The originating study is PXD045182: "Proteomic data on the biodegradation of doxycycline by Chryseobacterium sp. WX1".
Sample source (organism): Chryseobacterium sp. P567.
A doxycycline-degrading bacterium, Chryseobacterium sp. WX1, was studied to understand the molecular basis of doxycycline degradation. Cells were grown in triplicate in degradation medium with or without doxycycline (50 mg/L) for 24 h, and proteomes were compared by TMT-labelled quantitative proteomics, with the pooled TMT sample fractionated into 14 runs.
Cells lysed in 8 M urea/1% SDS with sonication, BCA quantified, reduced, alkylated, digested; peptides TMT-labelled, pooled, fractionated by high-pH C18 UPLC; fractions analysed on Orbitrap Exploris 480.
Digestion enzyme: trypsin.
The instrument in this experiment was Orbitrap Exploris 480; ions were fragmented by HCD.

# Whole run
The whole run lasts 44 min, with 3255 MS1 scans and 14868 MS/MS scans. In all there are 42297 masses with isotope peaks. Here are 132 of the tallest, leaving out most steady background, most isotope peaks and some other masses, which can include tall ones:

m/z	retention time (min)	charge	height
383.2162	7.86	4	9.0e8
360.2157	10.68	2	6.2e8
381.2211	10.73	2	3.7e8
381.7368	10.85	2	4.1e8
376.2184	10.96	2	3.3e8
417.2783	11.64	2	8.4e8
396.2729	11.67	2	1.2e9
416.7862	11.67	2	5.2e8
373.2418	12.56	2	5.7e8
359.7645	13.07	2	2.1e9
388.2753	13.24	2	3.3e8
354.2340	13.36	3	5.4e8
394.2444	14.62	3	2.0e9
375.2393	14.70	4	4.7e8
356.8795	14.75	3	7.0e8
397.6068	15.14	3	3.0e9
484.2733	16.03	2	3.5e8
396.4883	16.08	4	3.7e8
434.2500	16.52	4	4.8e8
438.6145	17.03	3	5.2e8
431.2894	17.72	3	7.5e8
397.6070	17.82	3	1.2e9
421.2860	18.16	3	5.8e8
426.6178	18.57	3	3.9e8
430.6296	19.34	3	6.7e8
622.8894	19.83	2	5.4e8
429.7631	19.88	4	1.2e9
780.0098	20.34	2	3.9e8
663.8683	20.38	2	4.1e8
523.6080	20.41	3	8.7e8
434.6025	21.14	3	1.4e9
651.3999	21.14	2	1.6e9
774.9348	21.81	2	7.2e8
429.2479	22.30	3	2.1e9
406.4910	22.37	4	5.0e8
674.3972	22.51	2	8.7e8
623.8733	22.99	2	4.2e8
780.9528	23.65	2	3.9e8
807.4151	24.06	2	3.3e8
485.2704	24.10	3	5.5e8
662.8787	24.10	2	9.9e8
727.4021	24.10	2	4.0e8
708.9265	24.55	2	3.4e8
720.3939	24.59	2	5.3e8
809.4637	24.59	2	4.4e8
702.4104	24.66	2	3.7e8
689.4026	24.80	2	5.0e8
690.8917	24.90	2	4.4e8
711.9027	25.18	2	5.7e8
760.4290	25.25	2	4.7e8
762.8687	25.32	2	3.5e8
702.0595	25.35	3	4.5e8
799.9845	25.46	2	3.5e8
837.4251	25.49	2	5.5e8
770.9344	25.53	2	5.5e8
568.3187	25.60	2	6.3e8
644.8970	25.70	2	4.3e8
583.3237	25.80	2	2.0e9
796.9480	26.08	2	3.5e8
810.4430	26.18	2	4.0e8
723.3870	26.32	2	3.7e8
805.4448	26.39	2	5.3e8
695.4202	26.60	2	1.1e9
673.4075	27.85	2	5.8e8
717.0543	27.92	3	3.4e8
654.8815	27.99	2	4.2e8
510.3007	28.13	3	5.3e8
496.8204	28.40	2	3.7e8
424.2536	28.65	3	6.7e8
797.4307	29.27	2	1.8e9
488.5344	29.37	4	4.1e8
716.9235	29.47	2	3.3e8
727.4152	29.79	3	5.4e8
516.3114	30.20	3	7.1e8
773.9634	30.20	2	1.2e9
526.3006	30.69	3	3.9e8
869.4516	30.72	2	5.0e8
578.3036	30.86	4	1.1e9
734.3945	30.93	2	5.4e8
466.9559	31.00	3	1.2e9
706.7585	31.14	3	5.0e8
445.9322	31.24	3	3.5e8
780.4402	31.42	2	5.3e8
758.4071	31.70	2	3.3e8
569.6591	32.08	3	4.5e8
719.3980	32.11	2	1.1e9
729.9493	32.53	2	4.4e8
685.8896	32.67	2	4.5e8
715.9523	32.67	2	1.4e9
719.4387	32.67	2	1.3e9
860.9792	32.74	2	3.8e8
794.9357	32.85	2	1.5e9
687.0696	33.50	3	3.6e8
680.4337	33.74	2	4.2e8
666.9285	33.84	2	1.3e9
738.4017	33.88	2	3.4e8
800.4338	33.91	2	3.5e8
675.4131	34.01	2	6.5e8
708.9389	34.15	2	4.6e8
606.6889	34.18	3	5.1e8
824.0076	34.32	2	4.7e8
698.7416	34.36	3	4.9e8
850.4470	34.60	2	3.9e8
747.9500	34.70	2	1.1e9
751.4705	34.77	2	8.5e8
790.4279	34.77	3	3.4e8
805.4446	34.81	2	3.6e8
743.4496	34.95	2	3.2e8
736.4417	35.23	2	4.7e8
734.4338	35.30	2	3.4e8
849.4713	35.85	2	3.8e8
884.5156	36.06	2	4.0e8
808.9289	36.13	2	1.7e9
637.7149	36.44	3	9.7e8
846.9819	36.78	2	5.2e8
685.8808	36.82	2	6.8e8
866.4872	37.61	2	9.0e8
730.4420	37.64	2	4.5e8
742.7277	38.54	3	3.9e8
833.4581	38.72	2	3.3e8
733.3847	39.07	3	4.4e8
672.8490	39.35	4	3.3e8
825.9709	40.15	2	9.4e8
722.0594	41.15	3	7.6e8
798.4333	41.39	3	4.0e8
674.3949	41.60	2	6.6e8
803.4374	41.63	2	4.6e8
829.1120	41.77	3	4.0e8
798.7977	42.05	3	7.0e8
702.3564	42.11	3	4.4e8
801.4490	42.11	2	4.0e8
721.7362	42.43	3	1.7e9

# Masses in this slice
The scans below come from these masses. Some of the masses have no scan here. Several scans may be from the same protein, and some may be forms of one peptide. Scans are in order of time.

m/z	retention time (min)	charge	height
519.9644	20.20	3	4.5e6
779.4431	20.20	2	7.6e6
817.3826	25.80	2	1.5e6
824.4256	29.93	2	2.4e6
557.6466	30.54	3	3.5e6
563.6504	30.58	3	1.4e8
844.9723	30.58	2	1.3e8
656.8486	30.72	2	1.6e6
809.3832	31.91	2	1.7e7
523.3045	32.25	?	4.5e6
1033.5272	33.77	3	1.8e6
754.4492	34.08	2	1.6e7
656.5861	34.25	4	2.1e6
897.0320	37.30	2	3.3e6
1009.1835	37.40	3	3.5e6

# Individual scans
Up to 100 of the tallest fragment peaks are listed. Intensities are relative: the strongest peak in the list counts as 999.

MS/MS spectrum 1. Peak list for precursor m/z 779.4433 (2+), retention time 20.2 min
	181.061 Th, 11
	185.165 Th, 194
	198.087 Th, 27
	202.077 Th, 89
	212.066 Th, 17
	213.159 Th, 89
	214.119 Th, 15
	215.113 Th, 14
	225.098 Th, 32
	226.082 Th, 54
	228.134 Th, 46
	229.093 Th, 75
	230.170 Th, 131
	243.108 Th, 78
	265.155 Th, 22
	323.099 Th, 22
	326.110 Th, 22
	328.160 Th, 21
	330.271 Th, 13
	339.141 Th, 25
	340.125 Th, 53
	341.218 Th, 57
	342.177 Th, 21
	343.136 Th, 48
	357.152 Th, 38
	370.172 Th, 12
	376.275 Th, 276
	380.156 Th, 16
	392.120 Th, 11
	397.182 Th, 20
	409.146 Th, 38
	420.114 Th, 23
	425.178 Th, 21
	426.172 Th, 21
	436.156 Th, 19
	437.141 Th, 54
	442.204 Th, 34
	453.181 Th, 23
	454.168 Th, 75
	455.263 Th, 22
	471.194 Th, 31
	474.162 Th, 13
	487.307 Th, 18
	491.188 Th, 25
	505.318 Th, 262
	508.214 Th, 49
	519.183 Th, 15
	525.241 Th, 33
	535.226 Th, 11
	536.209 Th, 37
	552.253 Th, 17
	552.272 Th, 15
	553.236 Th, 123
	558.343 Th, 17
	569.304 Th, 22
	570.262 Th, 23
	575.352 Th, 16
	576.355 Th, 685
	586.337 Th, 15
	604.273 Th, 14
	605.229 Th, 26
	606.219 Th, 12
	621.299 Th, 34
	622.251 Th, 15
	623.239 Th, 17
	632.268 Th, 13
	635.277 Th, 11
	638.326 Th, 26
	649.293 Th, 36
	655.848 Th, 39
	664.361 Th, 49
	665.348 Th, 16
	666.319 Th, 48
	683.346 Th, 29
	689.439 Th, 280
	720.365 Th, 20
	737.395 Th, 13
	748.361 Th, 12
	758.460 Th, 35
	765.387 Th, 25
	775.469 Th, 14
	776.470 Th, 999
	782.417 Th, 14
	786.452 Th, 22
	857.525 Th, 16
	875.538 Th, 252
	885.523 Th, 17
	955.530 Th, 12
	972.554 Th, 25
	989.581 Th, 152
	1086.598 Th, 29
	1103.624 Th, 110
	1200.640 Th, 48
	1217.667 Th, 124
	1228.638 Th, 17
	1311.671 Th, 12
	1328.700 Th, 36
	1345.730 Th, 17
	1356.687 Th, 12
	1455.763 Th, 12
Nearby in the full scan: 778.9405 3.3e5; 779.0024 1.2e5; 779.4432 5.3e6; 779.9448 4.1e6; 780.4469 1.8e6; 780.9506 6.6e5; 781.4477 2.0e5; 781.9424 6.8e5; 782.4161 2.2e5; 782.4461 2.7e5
Fragment annotation: 376.28 (y1 +K(+229.16)), 505.32 (y2 +E), 576.36 (y3 +A), 689.44 (y4 +I), 776.47 (y5 +S), 875.54 (y6 +V), 989.58 (y7 +N), 1103.62 (y8 +N), 1217.67 (y9 +N), 1345.73 (y10 +Q), 213.16 (b2 +LV), 341.22 (b3 +Q), 455.26 (b4 +N), 569.30 (b5 +N), 683.35 (b6 +N), 782.42 (b7 +V), 487.31 (y2-H2O), 558.34 (y3-H2O), 758.46 (y5-H2O), 857.53 (y6-H2O), 972.55 (y7-NH3), 1086.60 (y8-NH3), 1200.64 (y9-NH3), 1328.70 (y10-NH3), 664.36 (y10-H2O²⁺), 552.27 (b5-NH3), 666.32 (b6-NH3), 765.39 (b7-NH3), 185.17 (a2), 214.12 (int NV), 215.11 (int QN-CO), 228.13 (int VQ), 229.09 (int NN), 243.11 (int QN), 328.16 (int NNV), 342.18 (int VQN), 343.14 (int NNN), 357.15 (int QNN), 442.20 (int NNNV), 471.19 (int QNNN), 230.17 (whole tag)
Call: LVQNNNVSIAEK(+229.16)
Certainty: secure
Protein: Toxic anion resistance protein (EU348_14695, A0A411DU48, Chryseobacterium indologenes)

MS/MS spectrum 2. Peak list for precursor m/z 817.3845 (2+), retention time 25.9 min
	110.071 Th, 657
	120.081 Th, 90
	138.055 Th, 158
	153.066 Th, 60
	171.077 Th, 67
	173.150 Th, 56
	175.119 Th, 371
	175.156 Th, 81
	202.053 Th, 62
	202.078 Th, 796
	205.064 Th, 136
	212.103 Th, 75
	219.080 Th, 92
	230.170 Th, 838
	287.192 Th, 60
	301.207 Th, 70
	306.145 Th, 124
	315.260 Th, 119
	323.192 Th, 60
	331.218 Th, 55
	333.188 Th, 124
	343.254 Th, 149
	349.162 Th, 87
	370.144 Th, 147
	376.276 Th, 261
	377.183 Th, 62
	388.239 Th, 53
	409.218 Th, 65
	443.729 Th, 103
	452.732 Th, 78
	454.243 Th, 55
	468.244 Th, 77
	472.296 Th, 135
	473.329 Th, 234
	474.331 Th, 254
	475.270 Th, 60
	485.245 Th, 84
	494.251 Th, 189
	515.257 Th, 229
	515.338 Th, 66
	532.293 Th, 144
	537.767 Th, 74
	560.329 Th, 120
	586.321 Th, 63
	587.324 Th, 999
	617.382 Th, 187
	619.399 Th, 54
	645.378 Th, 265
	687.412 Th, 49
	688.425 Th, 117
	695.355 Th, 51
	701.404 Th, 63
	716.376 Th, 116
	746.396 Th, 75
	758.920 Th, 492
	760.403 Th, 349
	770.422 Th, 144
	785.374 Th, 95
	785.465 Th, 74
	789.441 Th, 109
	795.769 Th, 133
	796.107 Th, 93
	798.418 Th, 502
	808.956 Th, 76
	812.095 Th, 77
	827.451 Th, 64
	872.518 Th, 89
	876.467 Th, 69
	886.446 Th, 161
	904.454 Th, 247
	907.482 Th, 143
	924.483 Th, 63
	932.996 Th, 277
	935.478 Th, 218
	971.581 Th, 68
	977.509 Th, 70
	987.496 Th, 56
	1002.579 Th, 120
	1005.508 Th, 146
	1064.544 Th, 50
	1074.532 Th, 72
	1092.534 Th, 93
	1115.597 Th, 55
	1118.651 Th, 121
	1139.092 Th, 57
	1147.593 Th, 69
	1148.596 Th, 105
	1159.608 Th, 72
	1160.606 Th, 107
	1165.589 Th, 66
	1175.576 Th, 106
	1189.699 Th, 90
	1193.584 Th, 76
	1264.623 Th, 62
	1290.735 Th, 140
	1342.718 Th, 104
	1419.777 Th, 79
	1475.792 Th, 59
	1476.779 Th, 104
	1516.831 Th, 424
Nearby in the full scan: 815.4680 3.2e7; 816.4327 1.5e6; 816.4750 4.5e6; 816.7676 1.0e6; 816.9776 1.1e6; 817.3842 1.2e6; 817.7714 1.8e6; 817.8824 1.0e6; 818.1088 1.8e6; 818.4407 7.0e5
Fragment annotation: 370.14 (y3 +M(+15.99)GF), 287.19 (b1 +(+229.16)-G), 388.24 (b2 +T), 475.27 (b3 +S), 532.29 (b4 +G), 645.38 (b5 +I), 760.40 (b6 +D), 904.45 (b8 +GS), 1005.51 (b9 +T), 1092.53 (b10 +S), 1193.58 (b11 +T), 1264.62 (b12 +A), 306.15 (y3-CH4SO), 377.18 (y4-CH4SO), 886.45 (b8-H2O), 987.50 (b9-H2O), 1074.53 (b10-H2O), 1175.58 (b11-H2O), 617.38 (a5), 876.47 (a8), 977.51 (a9), 1064.54 (a10), 1165.59 (a11), 120.08 (imm(F)), 230.17 (whole tag)
Call: (+229.16)-GTSGIDGSTSTAM(+15.99)GF
Certainty: probable
Protein: 2-succinyl-5-enolpyruvyl-6-hydroxy-3-cyclohexene-1-carboxylate synthase (menD, A0A411DP98, Chryseobacterium indologenes)

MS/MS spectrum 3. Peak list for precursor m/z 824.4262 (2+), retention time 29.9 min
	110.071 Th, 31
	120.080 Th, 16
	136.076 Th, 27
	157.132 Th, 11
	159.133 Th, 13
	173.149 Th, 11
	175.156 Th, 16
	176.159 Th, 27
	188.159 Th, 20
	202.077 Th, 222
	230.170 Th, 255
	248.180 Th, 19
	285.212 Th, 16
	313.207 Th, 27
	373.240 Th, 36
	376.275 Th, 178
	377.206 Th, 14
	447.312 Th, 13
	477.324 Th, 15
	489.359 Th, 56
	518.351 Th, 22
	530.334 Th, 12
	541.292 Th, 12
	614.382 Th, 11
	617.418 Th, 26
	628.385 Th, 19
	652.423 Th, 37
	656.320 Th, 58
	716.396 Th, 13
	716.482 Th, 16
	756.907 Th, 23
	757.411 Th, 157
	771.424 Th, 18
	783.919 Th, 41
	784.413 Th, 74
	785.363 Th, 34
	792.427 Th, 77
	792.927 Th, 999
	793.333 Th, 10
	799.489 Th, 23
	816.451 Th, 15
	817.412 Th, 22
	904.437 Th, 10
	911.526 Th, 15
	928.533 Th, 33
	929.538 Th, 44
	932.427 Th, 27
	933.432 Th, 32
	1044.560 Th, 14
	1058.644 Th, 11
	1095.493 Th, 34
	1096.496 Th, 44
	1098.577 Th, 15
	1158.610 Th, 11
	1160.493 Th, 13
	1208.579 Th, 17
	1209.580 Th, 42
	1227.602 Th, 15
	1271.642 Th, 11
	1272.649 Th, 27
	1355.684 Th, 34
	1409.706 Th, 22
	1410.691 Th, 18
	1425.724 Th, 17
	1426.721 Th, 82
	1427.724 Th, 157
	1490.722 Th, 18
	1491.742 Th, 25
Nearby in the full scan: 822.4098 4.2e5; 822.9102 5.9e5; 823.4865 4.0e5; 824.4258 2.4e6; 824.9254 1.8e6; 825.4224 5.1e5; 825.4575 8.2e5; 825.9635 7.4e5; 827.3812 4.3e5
Fragment annotation: 376.28 (y1 +K(+229.16)), 489.36 (y2 +I), 652.42 (y3 +Y), 799.49 (y4 +F), 928.53 (y5 +E), 1271.64 (y8 +NND), 377.21 (b1 +(+229.16)-M(+15.99)), 541.29 (b3-CH4SO), 656.32 (b4-CH4SO), 785.36 (b5-CH4SO), 932.43 (b6-CH4SO), 1095.49 (b7-CH4SO), 1208.58 (b8-CH4SO), 792.43 (parent-CH4SO²⁺), 120.08 (imm(F)), 136.08 (imm(Y)), 230.17 (whole tag), 933.43 (b6-CH4SO+i), 1096.50 (b7-CH4SO+i)
Call: (+229.16)-M(+15.99)NNDEFYIK(+229.16)
Certainty: probable
Protein: Riboflavin biosynthesis protein RibD (ribD, A0A411DPK2, Chryseobacterium indologenes)

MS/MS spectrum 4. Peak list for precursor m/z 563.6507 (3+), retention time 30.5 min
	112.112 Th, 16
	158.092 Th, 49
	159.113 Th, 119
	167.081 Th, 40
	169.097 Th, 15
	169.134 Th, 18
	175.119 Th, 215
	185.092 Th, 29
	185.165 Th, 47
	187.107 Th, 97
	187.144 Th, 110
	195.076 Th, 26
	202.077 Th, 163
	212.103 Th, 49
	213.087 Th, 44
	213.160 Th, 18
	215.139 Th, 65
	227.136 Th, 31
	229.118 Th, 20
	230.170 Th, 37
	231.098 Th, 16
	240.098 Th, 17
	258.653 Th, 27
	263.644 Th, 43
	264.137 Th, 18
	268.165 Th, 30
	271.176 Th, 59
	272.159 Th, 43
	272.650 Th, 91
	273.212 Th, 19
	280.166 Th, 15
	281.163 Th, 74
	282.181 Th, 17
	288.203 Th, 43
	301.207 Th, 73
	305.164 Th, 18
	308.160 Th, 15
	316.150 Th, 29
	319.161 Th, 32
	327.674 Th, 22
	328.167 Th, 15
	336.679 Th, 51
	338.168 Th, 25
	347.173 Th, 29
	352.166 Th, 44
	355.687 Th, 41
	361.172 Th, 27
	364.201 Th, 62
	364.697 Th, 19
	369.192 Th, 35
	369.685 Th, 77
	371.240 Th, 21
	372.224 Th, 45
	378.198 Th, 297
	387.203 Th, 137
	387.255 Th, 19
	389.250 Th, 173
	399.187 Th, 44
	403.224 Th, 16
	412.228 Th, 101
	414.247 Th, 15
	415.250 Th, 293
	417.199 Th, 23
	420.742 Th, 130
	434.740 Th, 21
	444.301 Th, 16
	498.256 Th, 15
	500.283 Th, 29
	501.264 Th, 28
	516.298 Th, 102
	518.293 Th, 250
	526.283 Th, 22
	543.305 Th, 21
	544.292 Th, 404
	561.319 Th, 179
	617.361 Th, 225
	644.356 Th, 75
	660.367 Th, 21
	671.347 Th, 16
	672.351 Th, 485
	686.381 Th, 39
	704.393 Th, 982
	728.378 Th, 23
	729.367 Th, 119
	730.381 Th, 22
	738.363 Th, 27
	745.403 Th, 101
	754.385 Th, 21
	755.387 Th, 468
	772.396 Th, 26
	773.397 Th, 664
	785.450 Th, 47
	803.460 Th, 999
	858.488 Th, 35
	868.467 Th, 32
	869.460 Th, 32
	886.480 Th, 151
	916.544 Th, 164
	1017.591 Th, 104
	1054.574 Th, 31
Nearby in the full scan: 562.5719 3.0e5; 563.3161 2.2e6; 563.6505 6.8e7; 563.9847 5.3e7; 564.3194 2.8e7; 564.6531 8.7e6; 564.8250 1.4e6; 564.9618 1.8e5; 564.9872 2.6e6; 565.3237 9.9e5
Fragment annotation: 175.12 (y1 +R), 288.20 (y2 +L), 389.25 (y3 +T), 518.29 (y4 +E), 617.36 (y5 +V), 704.39 (y6 +S), 803.46 (y7 +V), 916.54 (y8 +I), 1017.59 (y9 +T), 301.21 (b1 +(+229.16)-A), 415.25 (b2 +N), 544.29 (b3 +E), 672.35 (b4 +Q), 773.40 (b5 +T), 886.48 (b6 +I), 158.09 (y1-NH3), 271.18 (y2-NH3), 371.24 (y3-H2O), 372.22 (y3-NH3), 500.28 (y4-H2O), 501.26 (y4-NH3), 686.38 (y6-H2O), 785.45 (y7-H2O), 526.28 (b3-H2O), 755.39 (b5-H2O), 868.47 (b6-H2O), 869.46 (b6-NH3), 1054.57 (b8-H2O), 273.21 (a1), 387.26 (a2), 516.30 (a3), 644.36 (a4), 745.40 (a5), 858.49 (a6), 159.11 (int VS-CO), 169.10 (int VS-H2O), 185.17 (int IV-CO), 187.11 (int VS), 187.14 (int TI-CO), 213.09 (int ET-H2O), 213.16 (int IV), 215.14 (int TI), 229.12 (int VE), 231.10 (int ET), 316.15 (int SVE), 417.20 (int SVET), 230.17 (whole tag)
Call: (+229.16)-ANEQTIVSVETLR
Certainty: secure
Protein: Toxic anion resistance protein (EU348_14695, A0A411DU48, Chryseobacterium indologenes)

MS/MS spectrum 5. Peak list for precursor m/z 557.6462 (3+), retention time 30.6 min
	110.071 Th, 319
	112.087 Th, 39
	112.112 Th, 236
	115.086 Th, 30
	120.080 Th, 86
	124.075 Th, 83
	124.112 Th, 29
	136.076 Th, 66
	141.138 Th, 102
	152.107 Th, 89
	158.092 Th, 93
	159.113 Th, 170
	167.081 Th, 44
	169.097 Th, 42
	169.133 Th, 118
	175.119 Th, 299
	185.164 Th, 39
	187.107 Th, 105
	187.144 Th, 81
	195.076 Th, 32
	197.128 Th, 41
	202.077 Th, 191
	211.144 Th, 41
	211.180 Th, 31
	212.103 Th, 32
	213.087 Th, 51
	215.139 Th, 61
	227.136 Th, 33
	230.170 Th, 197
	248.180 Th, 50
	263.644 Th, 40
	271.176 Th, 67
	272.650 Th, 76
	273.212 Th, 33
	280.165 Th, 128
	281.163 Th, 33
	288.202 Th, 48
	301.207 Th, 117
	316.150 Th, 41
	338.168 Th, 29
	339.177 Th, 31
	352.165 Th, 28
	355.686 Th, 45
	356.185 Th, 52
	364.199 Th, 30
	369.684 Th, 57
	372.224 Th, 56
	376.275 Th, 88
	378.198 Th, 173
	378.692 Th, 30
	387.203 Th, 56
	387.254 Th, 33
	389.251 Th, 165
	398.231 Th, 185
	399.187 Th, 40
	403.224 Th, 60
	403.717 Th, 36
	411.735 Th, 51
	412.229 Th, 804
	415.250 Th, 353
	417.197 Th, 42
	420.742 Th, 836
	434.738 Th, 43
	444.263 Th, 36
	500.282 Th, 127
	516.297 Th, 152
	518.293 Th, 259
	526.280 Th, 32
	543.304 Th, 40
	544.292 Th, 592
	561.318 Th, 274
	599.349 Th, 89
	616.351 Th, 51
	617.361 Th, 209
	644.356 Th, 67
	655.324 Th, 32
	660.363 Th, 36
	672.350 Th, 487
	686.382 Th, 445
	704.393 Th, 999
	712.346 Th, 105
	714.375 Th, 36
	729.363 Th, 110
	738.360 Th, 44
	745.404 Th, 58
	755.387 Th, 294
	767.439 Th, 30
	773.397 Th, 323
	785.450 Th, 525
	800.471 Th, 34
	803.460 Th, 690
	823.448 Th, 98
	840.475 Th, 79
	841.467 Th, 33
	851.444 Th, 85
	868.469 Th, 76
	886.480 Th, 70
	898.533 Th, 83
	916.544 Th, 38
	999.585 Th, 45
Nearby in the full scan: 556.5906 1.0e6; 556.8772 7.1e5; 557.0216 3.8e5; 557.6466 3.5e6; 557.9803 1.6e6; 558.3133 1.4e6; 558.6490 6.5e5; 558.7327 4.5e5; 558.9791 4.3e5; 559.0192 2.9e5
Compared with scan 4, this peptide measures about 18.01 Da lighter. The peaks in common include that scan's b4, b5, b6, y1, y2, y3, y4 and y5. Shifted by that mass: that scan's y6 to 686.38, y7 to 785.45, y8 to 898.53, y9 to 999.59.
Fragment annotation: 175.12 (y1 +R), 288.20 (y2 +L), 389.25 (y3 +T), 518.29 (y4 +E), 617.36 (y5 +V), 686.38 (y6 +S(-18.01)), 785.45 (y7 +V), 898.53 (y8 +I), 999.59 (y9 +T), 301.21 (b1 +(+229.16)-A), 415.25 (b2 +N), 544.29 (b3 +E), 672.35 (b4 +Q), 773.40 (b5 +T), 886.48 (b6 +I), 158.09 (y1-NH3), 271.18 (y2-NH3), 372.22 (y3-NH3), 500.28 (y4-H2O), 599.35 (y5-H2O), 767.44 (y7-H2O), 526.28 (b3-H2O), 655.32 (b4-NH3), 755.39 (b5-H2O), 868.47 (b6-H2O), 273.21 (a1), 387.25 (a2), 516.30 (a3), 644.36 (a4), 745.40 (a5), 399.19 (int S(-18.01)VET), 112.09 (imm(R-NH3)), 230.17 (whole tag)
Call: (+229.16)-ANEQTIVS(-18.01)VETLR
Certainty: favoured
Next best: (+229.16)-ANEQT(-18.01)IVSVETLR, outside chance
The fragments leave the site open.
Protein: Toxic anion resistance protein (EU348_14695, A0A411DU48, Chryseobacterium indologenes)

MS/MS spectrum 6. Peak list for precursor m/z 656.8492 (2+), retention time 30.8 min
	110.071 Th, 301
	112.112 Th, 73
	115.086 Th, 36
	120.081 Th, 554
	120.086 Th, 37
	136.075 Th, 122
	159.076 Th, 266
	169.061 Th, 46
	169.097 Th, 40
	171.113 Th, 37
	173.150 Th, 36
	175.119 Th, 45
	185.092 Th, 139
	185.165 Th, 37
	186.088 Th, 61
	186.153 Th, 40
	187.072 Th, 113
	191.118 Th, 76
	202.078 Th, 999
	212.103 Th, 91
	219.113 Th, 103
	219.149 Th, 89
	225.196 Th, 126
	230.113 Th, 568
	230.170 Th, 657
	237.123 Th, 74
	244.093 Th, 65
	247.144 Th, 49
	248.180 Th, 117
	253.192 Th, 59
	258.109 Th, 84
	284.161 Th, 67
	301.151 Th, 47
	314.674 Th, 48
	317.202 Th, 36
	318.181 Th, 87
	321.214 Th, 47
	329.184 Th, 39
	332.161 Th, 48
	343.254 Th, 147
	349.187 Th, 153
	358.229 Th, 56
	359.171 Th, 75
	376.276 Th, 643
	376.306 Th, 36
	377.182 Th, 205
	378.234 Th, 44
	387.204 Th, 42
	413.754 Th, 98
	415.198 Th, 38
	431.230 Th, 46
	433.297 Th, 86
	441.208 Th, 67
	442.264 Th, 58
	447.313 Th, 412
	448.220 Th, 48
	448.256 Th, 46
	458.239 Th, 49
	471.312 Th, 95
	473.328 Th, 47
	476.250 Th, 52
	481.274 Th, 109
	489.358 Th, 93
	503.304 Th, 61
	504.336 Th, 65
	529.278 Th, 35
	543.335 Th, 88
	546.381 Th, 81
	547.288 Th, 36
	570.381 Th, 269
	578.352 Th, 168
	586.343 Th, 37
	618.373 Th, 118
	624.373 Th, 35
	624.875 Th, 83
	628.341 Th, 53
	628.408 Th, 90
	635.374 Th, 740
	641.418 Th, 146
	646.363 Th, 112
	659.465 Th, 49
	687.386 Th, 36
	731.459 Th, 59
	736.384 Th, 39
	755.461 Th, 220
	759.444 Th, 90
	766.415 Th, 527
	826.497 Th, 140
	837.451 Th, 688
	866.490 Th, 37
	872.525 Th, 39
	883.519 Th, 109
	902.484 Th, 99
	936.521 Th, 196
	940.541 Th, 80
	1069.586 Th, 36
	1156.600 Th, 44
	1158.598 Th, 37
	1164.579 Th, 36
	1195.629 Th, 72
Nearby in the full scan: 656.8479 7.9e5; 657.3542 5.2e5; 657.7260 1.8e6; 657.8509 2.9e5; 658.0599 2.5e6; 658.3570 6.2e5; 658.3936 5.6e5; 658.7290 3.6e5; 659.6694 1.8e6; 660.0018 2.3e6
Fragment annotation: 376.28 (y1 +K(+229.16)), 447.31 (y2 +A), 578.35 (y3 +M), 635.37 (y4 +G), 766.42 (y5 +M), 837.45 (y6 +A), 936.52 (y7 +V), 159.08 (b2 +SA), 230.11 (b3 +A), 377.18 (b4 +F), 476.25 (b5 +V), 547.29 (b6 +A), 212.10 (b3-H2O), 359.17 (b4-H2O), 458.24 (b5-H2O), 529.28 (b6-H2O), 349.19 (a4), 448.26 (a5), 171.11 (int VA), 191.12 (int AF-CO), 219.11 (int AF), 219.15 (int FV-CO), 247.14 (int FV), 318.18 (int AFV), 120.08 (imm(F)), 230.17 (whole tag)
Call: SAAFVAMGMAK(+229.16)
Certainty: secure
Protein: 2-succinyl-5-enolpyruvyl-6-hydroxy-3-cyclohexene-1-carboxylate synthase (menD, A0A411DP98, Chryseobacterium indologenes)

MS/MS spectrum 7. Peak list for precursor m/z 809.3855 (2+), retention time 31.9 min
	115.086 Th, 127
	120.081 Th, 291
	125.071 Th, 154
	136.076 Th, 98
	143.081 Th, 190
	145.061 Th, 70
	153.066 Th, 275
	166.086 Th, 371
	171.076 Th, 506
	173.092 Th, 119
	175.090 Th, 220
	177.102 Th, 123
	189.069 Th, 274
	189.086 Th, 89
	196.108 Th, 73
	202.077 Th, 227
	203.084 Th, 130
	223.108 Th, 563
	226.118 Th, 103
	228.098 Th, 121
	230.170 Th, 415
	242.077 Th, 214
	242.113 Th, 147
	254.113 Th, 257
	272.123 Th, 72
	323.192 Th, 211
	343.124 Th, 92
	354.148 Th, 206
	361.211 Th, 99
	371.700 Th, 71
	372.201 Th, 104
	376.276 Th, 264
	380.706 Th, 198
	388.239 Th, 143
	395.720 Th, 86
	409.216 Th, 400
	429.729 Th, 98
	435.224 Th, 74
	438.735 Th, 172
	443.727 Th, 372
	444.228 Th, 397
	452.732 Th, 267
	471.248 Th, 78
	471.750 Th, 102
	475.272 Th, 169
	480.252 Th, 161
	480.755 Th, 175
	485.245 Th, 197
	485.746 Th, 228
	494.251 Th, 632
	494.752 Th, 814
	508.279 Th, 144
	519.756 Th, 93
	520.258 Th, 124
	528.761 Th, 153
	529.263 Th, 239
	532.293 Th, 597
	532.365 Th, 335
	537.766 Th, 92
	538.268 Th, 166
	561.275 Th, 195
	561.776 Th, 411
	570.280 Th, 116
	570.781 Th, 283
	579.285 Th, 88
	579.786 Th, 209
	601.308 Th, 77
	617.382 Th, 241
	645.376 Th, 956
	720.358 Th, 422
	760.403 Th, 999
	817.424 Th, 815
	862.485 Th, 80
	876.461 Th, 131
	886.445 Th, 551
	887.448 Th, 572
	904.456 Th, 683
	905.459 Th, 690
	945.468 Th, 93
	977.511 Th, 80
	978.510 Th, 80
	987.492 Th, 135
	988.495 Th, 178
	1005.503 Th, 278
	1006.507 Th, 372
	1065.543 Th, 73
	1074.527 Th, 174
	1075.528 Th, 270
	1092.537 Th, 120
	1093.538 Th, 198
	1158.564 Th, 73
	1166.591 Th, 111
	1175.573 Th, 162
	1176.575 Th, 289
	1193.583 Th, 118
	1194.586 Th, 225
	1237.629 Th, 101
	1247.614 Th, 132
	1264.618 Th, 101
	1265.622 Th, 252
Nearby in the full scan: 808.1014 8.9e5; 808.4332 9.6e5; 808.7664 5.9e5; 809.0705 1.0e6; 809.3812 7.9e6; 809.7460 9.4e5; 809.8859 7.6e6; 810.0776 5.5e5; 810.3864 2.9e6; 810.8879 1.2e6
Compared with scan 2, this peptide measures about 16.00 Da lighter. Recurring here: scan 2's b4, b5, b6, b8, b9, b10, b11 and b12. Moved by the same mass: scan 2's y3 to 354.15.
Fragment annotation: 166.09 (y1 +F), 223.11 (y2 +G), 354.15 (y3 +M), 388.24 (b2 +(+229.16)-GT), 475.27 (b3 +S), 532.29 (b4 +G), 645.38 (b5 +I), 760.40 (b6 +D), 817.42 (b7 +G), 904.46 (b8 +S), 1005.50 (b9 +T), 1092.54 (b10 +S), 1193.58 (b11 +T), 1264.62 (b12 +A), 886.45 (b8-H2O), 987.49 (b9-H2O), 1074.53 (b10-H2O), 1175.57 (b11-H2O), 617.38 (a5), 876.46 (a8), 977.51 (a9), 120.08 (imm(F)), 230.17 (whole tag), 887.45 (b8-H2O+i), 905.46 (b8+i), 978.51 (a9+i)
Call: (+229.16)-GTSGIDGSTSTAMGF
Certainty: secure
Protein: 2-succinyl-5-enolpyruvyl-6-hydroxy-3-cyclohexene-1-carboxylate synthase (menD, A0A411DP98, Chryseobacterium indologenes)

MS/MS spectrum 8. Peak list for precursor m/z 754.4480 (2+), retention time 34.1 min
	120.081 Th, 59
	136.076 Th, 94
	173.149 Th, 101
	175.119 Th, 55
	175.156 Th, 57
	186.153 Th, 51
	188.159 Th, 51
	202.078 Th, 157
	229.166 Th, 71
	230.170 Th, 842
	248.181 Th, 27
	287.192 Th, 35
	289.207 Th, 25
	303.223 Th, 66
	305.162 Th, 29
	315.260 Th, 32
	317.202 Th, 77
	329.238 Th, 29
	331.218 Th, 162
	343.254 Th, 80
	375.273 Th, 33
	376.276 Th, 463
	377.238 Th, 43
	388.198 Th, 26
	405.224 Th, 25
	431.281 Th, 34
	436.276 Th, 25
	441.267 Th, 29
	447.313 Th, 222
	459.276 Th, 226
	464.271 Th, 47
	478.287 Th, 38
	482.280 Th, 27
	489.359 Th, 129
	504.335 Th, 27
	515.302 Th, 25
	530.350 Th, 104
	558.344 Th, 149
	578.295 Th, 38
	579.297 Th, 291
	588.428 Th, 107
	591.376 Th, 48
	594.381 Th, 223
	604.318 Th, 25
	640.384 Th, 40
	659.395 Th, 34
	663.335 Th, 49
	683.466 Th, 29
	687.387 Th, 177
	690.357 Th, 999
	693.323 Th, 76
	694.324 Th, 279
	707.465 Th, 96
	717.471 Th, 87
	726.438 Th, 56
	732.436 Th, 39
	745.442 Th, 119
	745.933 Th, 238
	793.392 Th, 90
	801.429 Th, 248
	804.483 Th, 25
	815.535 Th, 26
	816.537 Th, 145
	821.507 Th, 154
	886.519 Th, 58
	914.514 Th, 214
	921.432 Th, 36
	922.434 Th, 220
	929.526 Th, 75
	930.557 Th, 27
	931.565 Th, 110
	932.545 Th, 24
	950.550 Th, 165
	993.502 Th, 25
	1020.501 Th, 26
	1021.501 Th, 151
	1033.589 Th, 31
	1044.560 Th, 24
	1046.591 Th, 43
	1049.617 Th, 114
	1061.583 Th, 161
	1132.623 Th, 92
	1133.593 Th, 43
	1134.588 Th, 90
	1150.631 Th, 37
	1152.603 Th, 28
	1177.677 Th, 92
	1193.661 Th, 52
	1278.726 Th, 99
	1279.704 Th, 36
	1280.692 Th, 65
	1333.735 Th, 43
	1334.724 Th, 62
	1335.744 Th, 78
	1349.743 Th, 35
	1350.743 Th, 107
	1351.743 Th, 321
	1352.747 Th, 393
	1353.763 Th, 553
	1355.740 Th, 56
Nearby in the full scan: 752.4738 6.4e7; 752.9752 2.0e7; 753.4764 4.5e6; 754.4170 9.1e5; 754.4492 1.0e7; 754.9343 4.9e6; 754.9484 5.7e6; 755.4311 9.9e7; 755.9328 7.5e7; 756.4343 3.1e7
Fragment annotation: 376.28 (y1 +K(+229.16)), 447.31 (y2 +A), 594.38 (y3 +F), 707.47 (y4 +L), 821.51 (y5 +N), 950.55 (y6 +E), 1049.62 (y7 +V), 1177.68 (y8 +Q), 331.22 (b1 +(+229.16)-T), 459.28 (b2 +Q), 558.34 (b3 +V), 687.39 (b4 +E), 801.43 (b5 +N), 914.51 (b6 +L), 1061.58 (b7 +F), 1132.62 (b8 +A), 804.48 (y5-NH3), 932.55 (y6-H2O), 441.27 (b2-H2O), 1044.56 (b7-NH3), 303.22 (a1), 431.28 (a2), 530.35 (a3), 659.40 (a4), 886.52 (a6), 1033.59 (a7), 745.44 (parent-H2O²⁺), 745.93 (parent-NH3²⁺), 120.08 (imm(F)), 230.17 (whole tag)
Call: (+229.16)-TQVENLFAK(+229.16)
Certainty: secure
Protein: Toxic anion resistance protein (EU348_14695, A0A411DU48, Chryseobacterium indologenes)

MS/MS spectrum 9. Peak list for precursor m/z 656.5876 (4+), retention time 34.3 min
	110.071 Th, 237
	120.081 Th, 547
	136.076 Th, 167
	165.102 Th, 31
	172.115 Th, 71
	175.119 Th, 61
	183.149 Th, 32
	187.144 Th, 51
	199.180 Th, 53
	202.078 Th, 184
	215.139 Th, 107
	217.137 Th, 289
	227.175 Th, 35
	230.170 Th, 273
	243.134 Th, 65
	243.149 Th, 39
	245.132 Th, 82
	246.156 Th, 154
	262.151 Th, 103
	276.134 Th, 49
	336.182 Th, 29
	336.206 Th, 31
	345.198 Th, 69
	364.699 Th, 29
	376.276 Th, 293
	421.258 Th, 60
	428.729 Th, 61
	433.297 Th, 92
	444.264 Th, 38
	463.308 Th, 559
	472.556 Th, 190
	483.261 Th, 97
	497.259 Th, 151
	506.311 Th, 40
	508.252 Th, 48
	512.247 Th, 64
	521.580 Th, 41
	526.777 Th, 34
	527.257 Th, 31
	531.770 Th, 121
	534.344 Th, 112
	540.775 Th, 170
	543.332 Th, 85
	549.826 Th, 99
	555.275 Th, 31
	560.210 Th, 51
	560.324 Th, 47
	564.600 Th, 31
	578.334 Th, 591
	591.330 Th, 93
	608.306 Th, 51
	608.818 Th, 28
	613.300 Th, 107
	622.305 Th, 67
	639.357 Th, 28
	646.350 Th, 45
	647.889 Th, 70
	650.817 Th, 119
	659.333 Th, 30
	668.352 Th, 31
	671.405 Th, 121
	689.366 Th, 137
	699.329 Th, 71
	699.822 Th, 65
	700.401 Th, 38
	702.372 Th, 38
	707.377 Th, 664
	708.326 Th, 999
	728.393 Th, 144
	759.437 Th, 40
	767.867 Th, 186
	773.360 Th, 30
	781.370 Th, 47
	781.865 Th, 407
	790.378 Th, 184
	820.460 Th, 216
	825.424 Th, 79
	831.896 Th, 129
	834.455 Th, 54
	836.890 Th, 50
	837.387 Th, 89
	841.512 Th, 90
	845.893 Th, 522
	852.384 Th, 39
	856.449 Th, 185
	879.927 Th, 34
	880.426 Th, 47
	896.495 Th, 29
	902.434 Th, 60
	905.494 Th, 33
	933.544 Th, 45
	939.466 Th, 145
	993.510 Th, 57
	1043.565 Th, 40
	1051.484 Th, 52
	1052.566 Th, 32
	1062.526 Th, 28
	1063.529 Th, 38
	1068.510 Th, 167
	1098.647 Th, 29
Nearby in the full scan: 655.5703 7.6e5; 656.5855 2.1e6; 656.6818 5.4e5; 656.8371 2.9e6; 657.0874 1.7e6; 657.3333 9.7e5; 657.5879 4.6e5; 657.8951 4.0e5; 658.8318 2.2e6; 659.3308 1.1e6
Fragment annotation: 376.28 (y1 +K(+229.16)), 463.31 (y2 +S), 578.33 (y3 +D), 707.38 (y4 +E), 820.46 (y5 +L), 933.54 (y6 +L), 345.20 (b1 +(+229.16)-D), 444.26 (b2 +V), 591.33 (b3 +F), 728.39 (b4 +H), 364.70 (b4²⁺), 856.45 (b5 +Q), 428.73 (b5²⁺), 993.51 (b6 +H), 497.26 (b6²⁺), 540.78 (b7²⁺ +S), 622.31 (b8²⁺ +Y), 650.82 (b9²⁺ +G), 708.33 (b10²⁺ +D), 472.56 (b10³⁺), 781.87 (b11²⁺ +F), 521.58 (b11³⁺), 845.89 (b12²⁺ +Q), 902.43 (b13²⁺ +L), 560.32 (y3-H2O), 689.37 (y4-H2O), 939.47 (y14-H2O²⁺), 1062.53 (b7-H2O), 531.77 (b7-H2O²⁺), 613.30 (b8-H2O²⁺), 699.33 (b10-H2O²⁺), 699.82 (b10-NH3²⁺), 836.89 (b12-H2O²⁺), 837.39 (b12-NH3²⁺), 700.40 (a4), 199.18 (int LL-CO), 215.14 (int LE-CO), 227.18 (int LL), 243.13 (int LE), 276.13 (int FQ), 110.07 (imm(H)), 120.08 (imm(F)), 136.08 (imm(Y)), 230.17 (whole tag)
Call: (+229.16)-DVFHQHSYGDFQLLEDSK(+229.16)
Certainty: secure
Protein: 2-succinyl-5-enolpyruvyl-6-hydroxy-3-cyclohexene-1-carboxylate synthase (menD, A0A411DP98, Chryseobacterium indologenes)

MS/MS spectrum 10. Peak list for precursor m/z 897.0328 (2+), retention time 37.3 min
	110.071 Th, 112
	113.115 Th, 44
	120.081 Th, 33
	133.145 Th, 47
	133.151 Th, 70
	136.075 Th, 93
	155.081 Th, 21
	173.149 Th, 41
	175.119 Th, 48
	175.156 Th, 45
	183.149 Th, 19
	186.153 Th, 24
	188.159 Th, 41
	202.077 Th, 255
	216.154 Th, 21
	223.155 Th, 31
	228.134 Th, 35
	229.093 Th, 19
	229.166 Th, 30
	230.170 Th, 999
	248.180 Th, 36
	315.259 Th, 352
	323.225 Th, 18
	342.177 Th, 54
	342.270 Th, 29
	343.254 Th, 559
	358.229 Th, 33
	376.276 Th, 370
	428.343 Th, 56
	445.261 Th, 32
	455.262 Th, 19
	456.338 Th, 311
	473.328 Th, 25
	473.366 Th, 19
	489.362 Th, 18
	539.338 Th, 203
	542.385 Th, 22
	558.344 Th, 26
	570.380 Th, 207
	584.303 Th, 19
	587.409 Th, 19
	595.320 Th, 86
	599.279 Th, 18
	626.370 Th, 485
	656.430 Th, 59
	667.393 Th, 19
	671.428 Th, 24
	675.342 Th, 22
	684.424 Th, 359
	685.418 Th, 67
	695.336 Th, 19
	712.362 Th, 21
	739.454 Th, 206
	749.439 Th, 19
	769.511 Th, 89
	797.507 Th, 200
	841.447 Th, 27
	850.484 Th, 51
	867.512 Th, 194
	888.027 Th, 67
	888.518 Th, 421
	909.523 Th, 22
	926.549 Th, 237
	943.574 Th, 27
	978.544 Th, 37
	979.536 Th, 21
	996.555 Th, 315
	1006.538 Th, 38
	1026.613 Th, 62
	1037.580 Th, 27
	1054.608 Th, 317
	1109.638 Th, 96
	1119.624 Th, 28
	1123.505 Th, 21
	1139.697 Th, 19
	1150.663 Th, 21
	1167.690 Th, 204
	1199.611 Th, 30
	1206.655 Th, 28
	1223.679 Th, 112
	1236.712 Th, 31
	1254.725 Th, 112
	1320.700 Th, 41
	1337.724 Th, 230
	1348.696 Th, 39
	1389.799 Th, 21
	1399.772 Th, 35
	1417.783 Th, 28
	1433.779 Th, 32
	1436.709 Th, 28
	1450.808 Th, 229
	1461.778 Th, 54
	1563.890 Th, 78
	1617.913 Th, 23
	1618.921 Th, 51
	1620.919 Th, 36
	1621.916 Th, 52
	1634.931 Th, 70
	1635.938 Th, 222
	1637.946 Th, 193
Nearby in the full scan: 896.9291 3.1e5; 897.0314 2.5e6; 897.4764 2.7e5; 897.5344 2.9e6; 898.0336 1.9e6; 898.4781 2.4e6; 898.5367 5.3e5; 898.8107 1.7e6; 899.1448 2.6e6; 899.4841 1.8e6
Fragment annotation: 376.28 (y1 +K(+229.16)), 539.34 (y2 +Y), 626.37 (y3 +S), 739.45 (y4 +I), 867.51 (y5 +Q), 996.56 (y6 +E), 1109.64 (y7 +I), 1223.68 (y8 +N), 1337.72 (y9 +N), 1450.81 (y10 +I), 343.25 (b1 +(+229.16)-I), 456.34 (b2 +I), 570.38 (b3 +N), 684.42 (b4 +N), 797.51 (b5 +I), 926.55 (b6 +E), 1054.61 (b7 +Q), 1167.69 (b8 +I), 1254.73 (b9 +S), 1417.78 (b10 +Y), 850.48 (y5-NH3), 978.54 (y6-H2O), 979.54 (y6-NH3), 1206.66 (y8-NH3), 1320.70 (y9-NH3), 1433.78 (y10-NH3), 667.39 (b4-NH3), 909.52 (b6-NH3), 1037.58 (b7-NH3), 1150.66 (b8-NH3), 1236.71 (b9-H2O), 1399.77 (b10-H2O), 315.26 (a1), 428.34 (a2), 542.39 (a3), 656.43 (a4), 769.51 (a5), 1026.61 (a7), 1139.70 (a8), 1389.80 (a10), 888.03 (parent-H2O²⁺), 888.52 (parent-NH3²⁺), 228.13 (int IN), 229.09 (int NN), 342.18 (int INN), 455.26 (int INNI), 136.08 (imm(Y)), 230.17 (whole tag)
Call: (+229.16)-IINNIEQISYK(+229.16)
Certainty: secure
Protein: Toxic anion resistance protein (EU348_14695, A0A411DU48, Chryseobacterium indologenes)

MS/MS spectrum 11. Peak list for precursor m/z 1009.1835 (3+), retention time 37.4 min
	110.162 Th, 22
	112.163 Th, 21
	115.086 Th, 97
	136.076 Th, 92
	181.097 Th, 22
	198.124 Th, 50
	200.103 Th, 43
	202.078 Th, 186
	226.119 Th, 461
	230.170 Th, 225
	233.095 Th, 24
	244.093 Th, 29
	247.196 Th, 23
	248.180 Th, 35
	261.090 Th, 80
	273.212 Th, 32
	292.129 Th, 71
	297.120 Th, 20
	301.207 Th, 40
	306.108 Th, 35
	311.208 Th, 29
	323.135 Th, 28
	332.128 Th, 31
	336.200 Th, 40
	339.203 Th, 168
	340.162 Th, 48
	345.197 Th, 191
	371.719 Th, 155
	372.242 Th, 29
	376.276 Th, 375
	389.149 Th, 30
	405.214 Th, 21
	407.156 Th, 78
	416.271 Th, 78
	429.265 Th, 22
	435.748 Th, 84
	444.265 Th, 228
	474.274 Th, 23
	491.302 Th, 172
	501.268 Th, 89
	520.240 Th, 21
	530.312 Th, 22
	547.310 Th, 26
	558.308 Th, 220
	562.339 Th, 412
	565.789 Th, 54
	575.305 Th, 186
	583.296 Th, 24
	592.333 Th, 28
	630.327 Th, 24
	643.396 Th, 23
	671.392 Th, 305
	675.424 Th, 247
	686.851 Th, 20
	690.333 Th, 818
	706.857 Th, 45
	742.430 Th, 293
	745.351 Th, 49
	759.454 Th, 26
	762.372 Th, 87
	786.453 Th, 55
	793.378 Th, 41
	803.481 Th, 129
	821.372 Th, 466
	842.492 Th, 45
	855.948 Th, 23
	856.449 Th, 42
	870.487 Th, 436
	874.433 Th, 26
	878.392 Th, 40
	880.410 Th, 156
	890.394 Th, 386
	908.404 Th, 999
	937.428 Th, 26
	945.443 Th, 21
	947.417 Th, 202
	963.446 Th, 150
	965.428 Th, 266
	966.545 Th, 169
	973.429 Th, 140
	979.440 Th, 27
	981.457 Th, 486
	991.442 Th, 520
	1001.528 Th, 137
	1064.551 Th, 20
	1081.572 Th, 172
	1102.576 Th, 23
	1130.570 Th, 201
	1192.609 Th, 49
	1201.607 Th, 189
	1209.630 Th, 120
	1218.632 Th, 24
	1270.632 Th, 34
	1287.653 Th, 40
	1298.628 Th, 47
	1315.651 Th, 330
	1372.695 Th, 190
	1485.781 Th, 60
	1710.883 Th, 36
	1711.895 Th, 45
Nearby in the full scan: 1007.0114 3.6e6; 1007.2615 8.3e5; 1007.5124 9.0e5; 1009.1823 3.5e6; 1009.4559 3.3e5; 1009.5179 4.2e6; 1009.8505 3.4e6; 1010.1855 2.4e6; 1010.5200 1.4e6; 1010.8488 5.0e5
Fragment annotation: 376.28 (y1 +K(+229.16)), 491.30 (y2 +D), 562.34 (y3 +A), 675.42 (y4 +I), 803.48 (y5 +Q), 966.55 (y6 +Y), 1081.57 (y7 +D), 1209.63 (y8 +Q), 1372.70 (y9 +Y), 686.85 (y9²⁺), 1485.78 (y10 +I), 1710.88 (y12 +PQ), 855.95 (y12²⁺), 301.21 (b1 +(+229.16)-A), 372.24 (b2 +A), 429.27 (b3 +G), 558.31 (b4 +E), 671.39 (b5 +L), 742.43 (b6 +A), 870.49 (b7 +Q), 1001.53 (b8 +M), 1130.57 (b9 +E), 1201.61 (b10 +A), 1315.65 (b11 +N), 474.27 (y2-NH3), 786.45 (y5-NH3), 1064.55 (y7-NH3), 1192.61 (y8-NH3), 1298.63 (b11-NH3), 273.21 (a1), 530.31 (a4), 643.40 (a5), 842.49 (a7), 1102.58 (a9), 1287.65 (a11), 332.13 (int MEA), 339.20 (int PQI), 340.16 (int NPQ), 389.15 (int QME), 405.21 (int QIY), 407.16 (int YQD), 520.24 (int IYQD), 630.33 (int PQIYQ), 745.35 (int PQIYQD), 136.08 (imm(Y)), 230.17 (whole tag), 856.45 (y12²⁺+i), 1711.90 (y12+i)
Call: (+229.16)-AAGELAQMEANPQIYQDYQIADK(+229.16)
Certainty: secure
Protein: Toxic anion resistance protein (EU348_14695, A0A411DU48, Chryseobacterium indologenes)

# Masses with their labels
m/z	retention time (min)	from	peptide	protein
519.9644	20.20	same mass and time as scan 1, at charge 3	LVQNNNVSIAEK(+229.16)	Toxic anion resistance protein (A0A411DU48)
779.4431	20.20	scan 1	LVQNNNVSIAEK(+229.16)	Toxic anion resistance protein (A0A411DU48)
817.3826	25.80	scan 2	(+229.16)-GTSGIDGSTSTAM(+15.99)GF	menD
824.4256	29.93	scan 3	(+229.16)-M(+15.99)NNDEFYIK(+229.16)	ribD
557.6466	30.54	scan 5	(+229.16)-ANEQTIVS(-18.01)VETLR (site uncertain)	Toxic anion resistance protein (A0A411DU48)
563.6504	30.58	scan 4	(+229.16)-ANEQTIVSVETLR	Toxic anion resistance protein (A0A411DU48)
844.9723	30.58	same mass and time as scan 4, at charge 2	(+229.16)-ANEQTIVSVETLR	Toxic anion resistance protein (A0A411DU48)
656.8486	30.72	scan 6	SAAFVAMGMAK(+229.16)	menD
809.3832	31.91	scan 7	(+229.16)-GTSGIDGSTSTAMGF	menD
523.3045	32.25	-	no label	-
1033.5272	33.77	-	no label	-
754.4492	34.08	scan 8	(+229.16)-TQVENLFAK(+229.16)	Toxic anion resistance protein (A0A411DU48)
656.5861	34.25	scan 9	(+229.16)-DVFHQHSYGDFQLLEDSK(+229.16)	menD
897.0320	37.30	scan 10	(+229.16)-IINNIEQISYK(+229.16)	Toxic anion resistance protein (A0A411DU48)
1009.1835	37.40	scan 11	(+229.16)-AAGELAQMEANPQIYQDYQIADK(+229.16)	Toxic anion resistance protein (A0A411DU48)

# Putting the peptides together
- Scans 1, 4, 5, 8, 10 and 11: 5 peptides of Toxic anion resistance protein (EU348_14695, A0A411DU48, Chryseobacterium indologenes). These scans cover residues 122-130, 134-144, 187-209, 239-250 and 310-322 of its 366 residues.
- Scans 2, 6, 7 and 9: 3 peptides of 2-succinyl-5-enolpyruvyl-6-hydroxy-3-cyclohexene-1-carboxylate synthase (menD, A0A411DP98, Chryseobacterium indologenes). These scans cover residues 56-66, 123-140 and 412-426 of its 556 residues.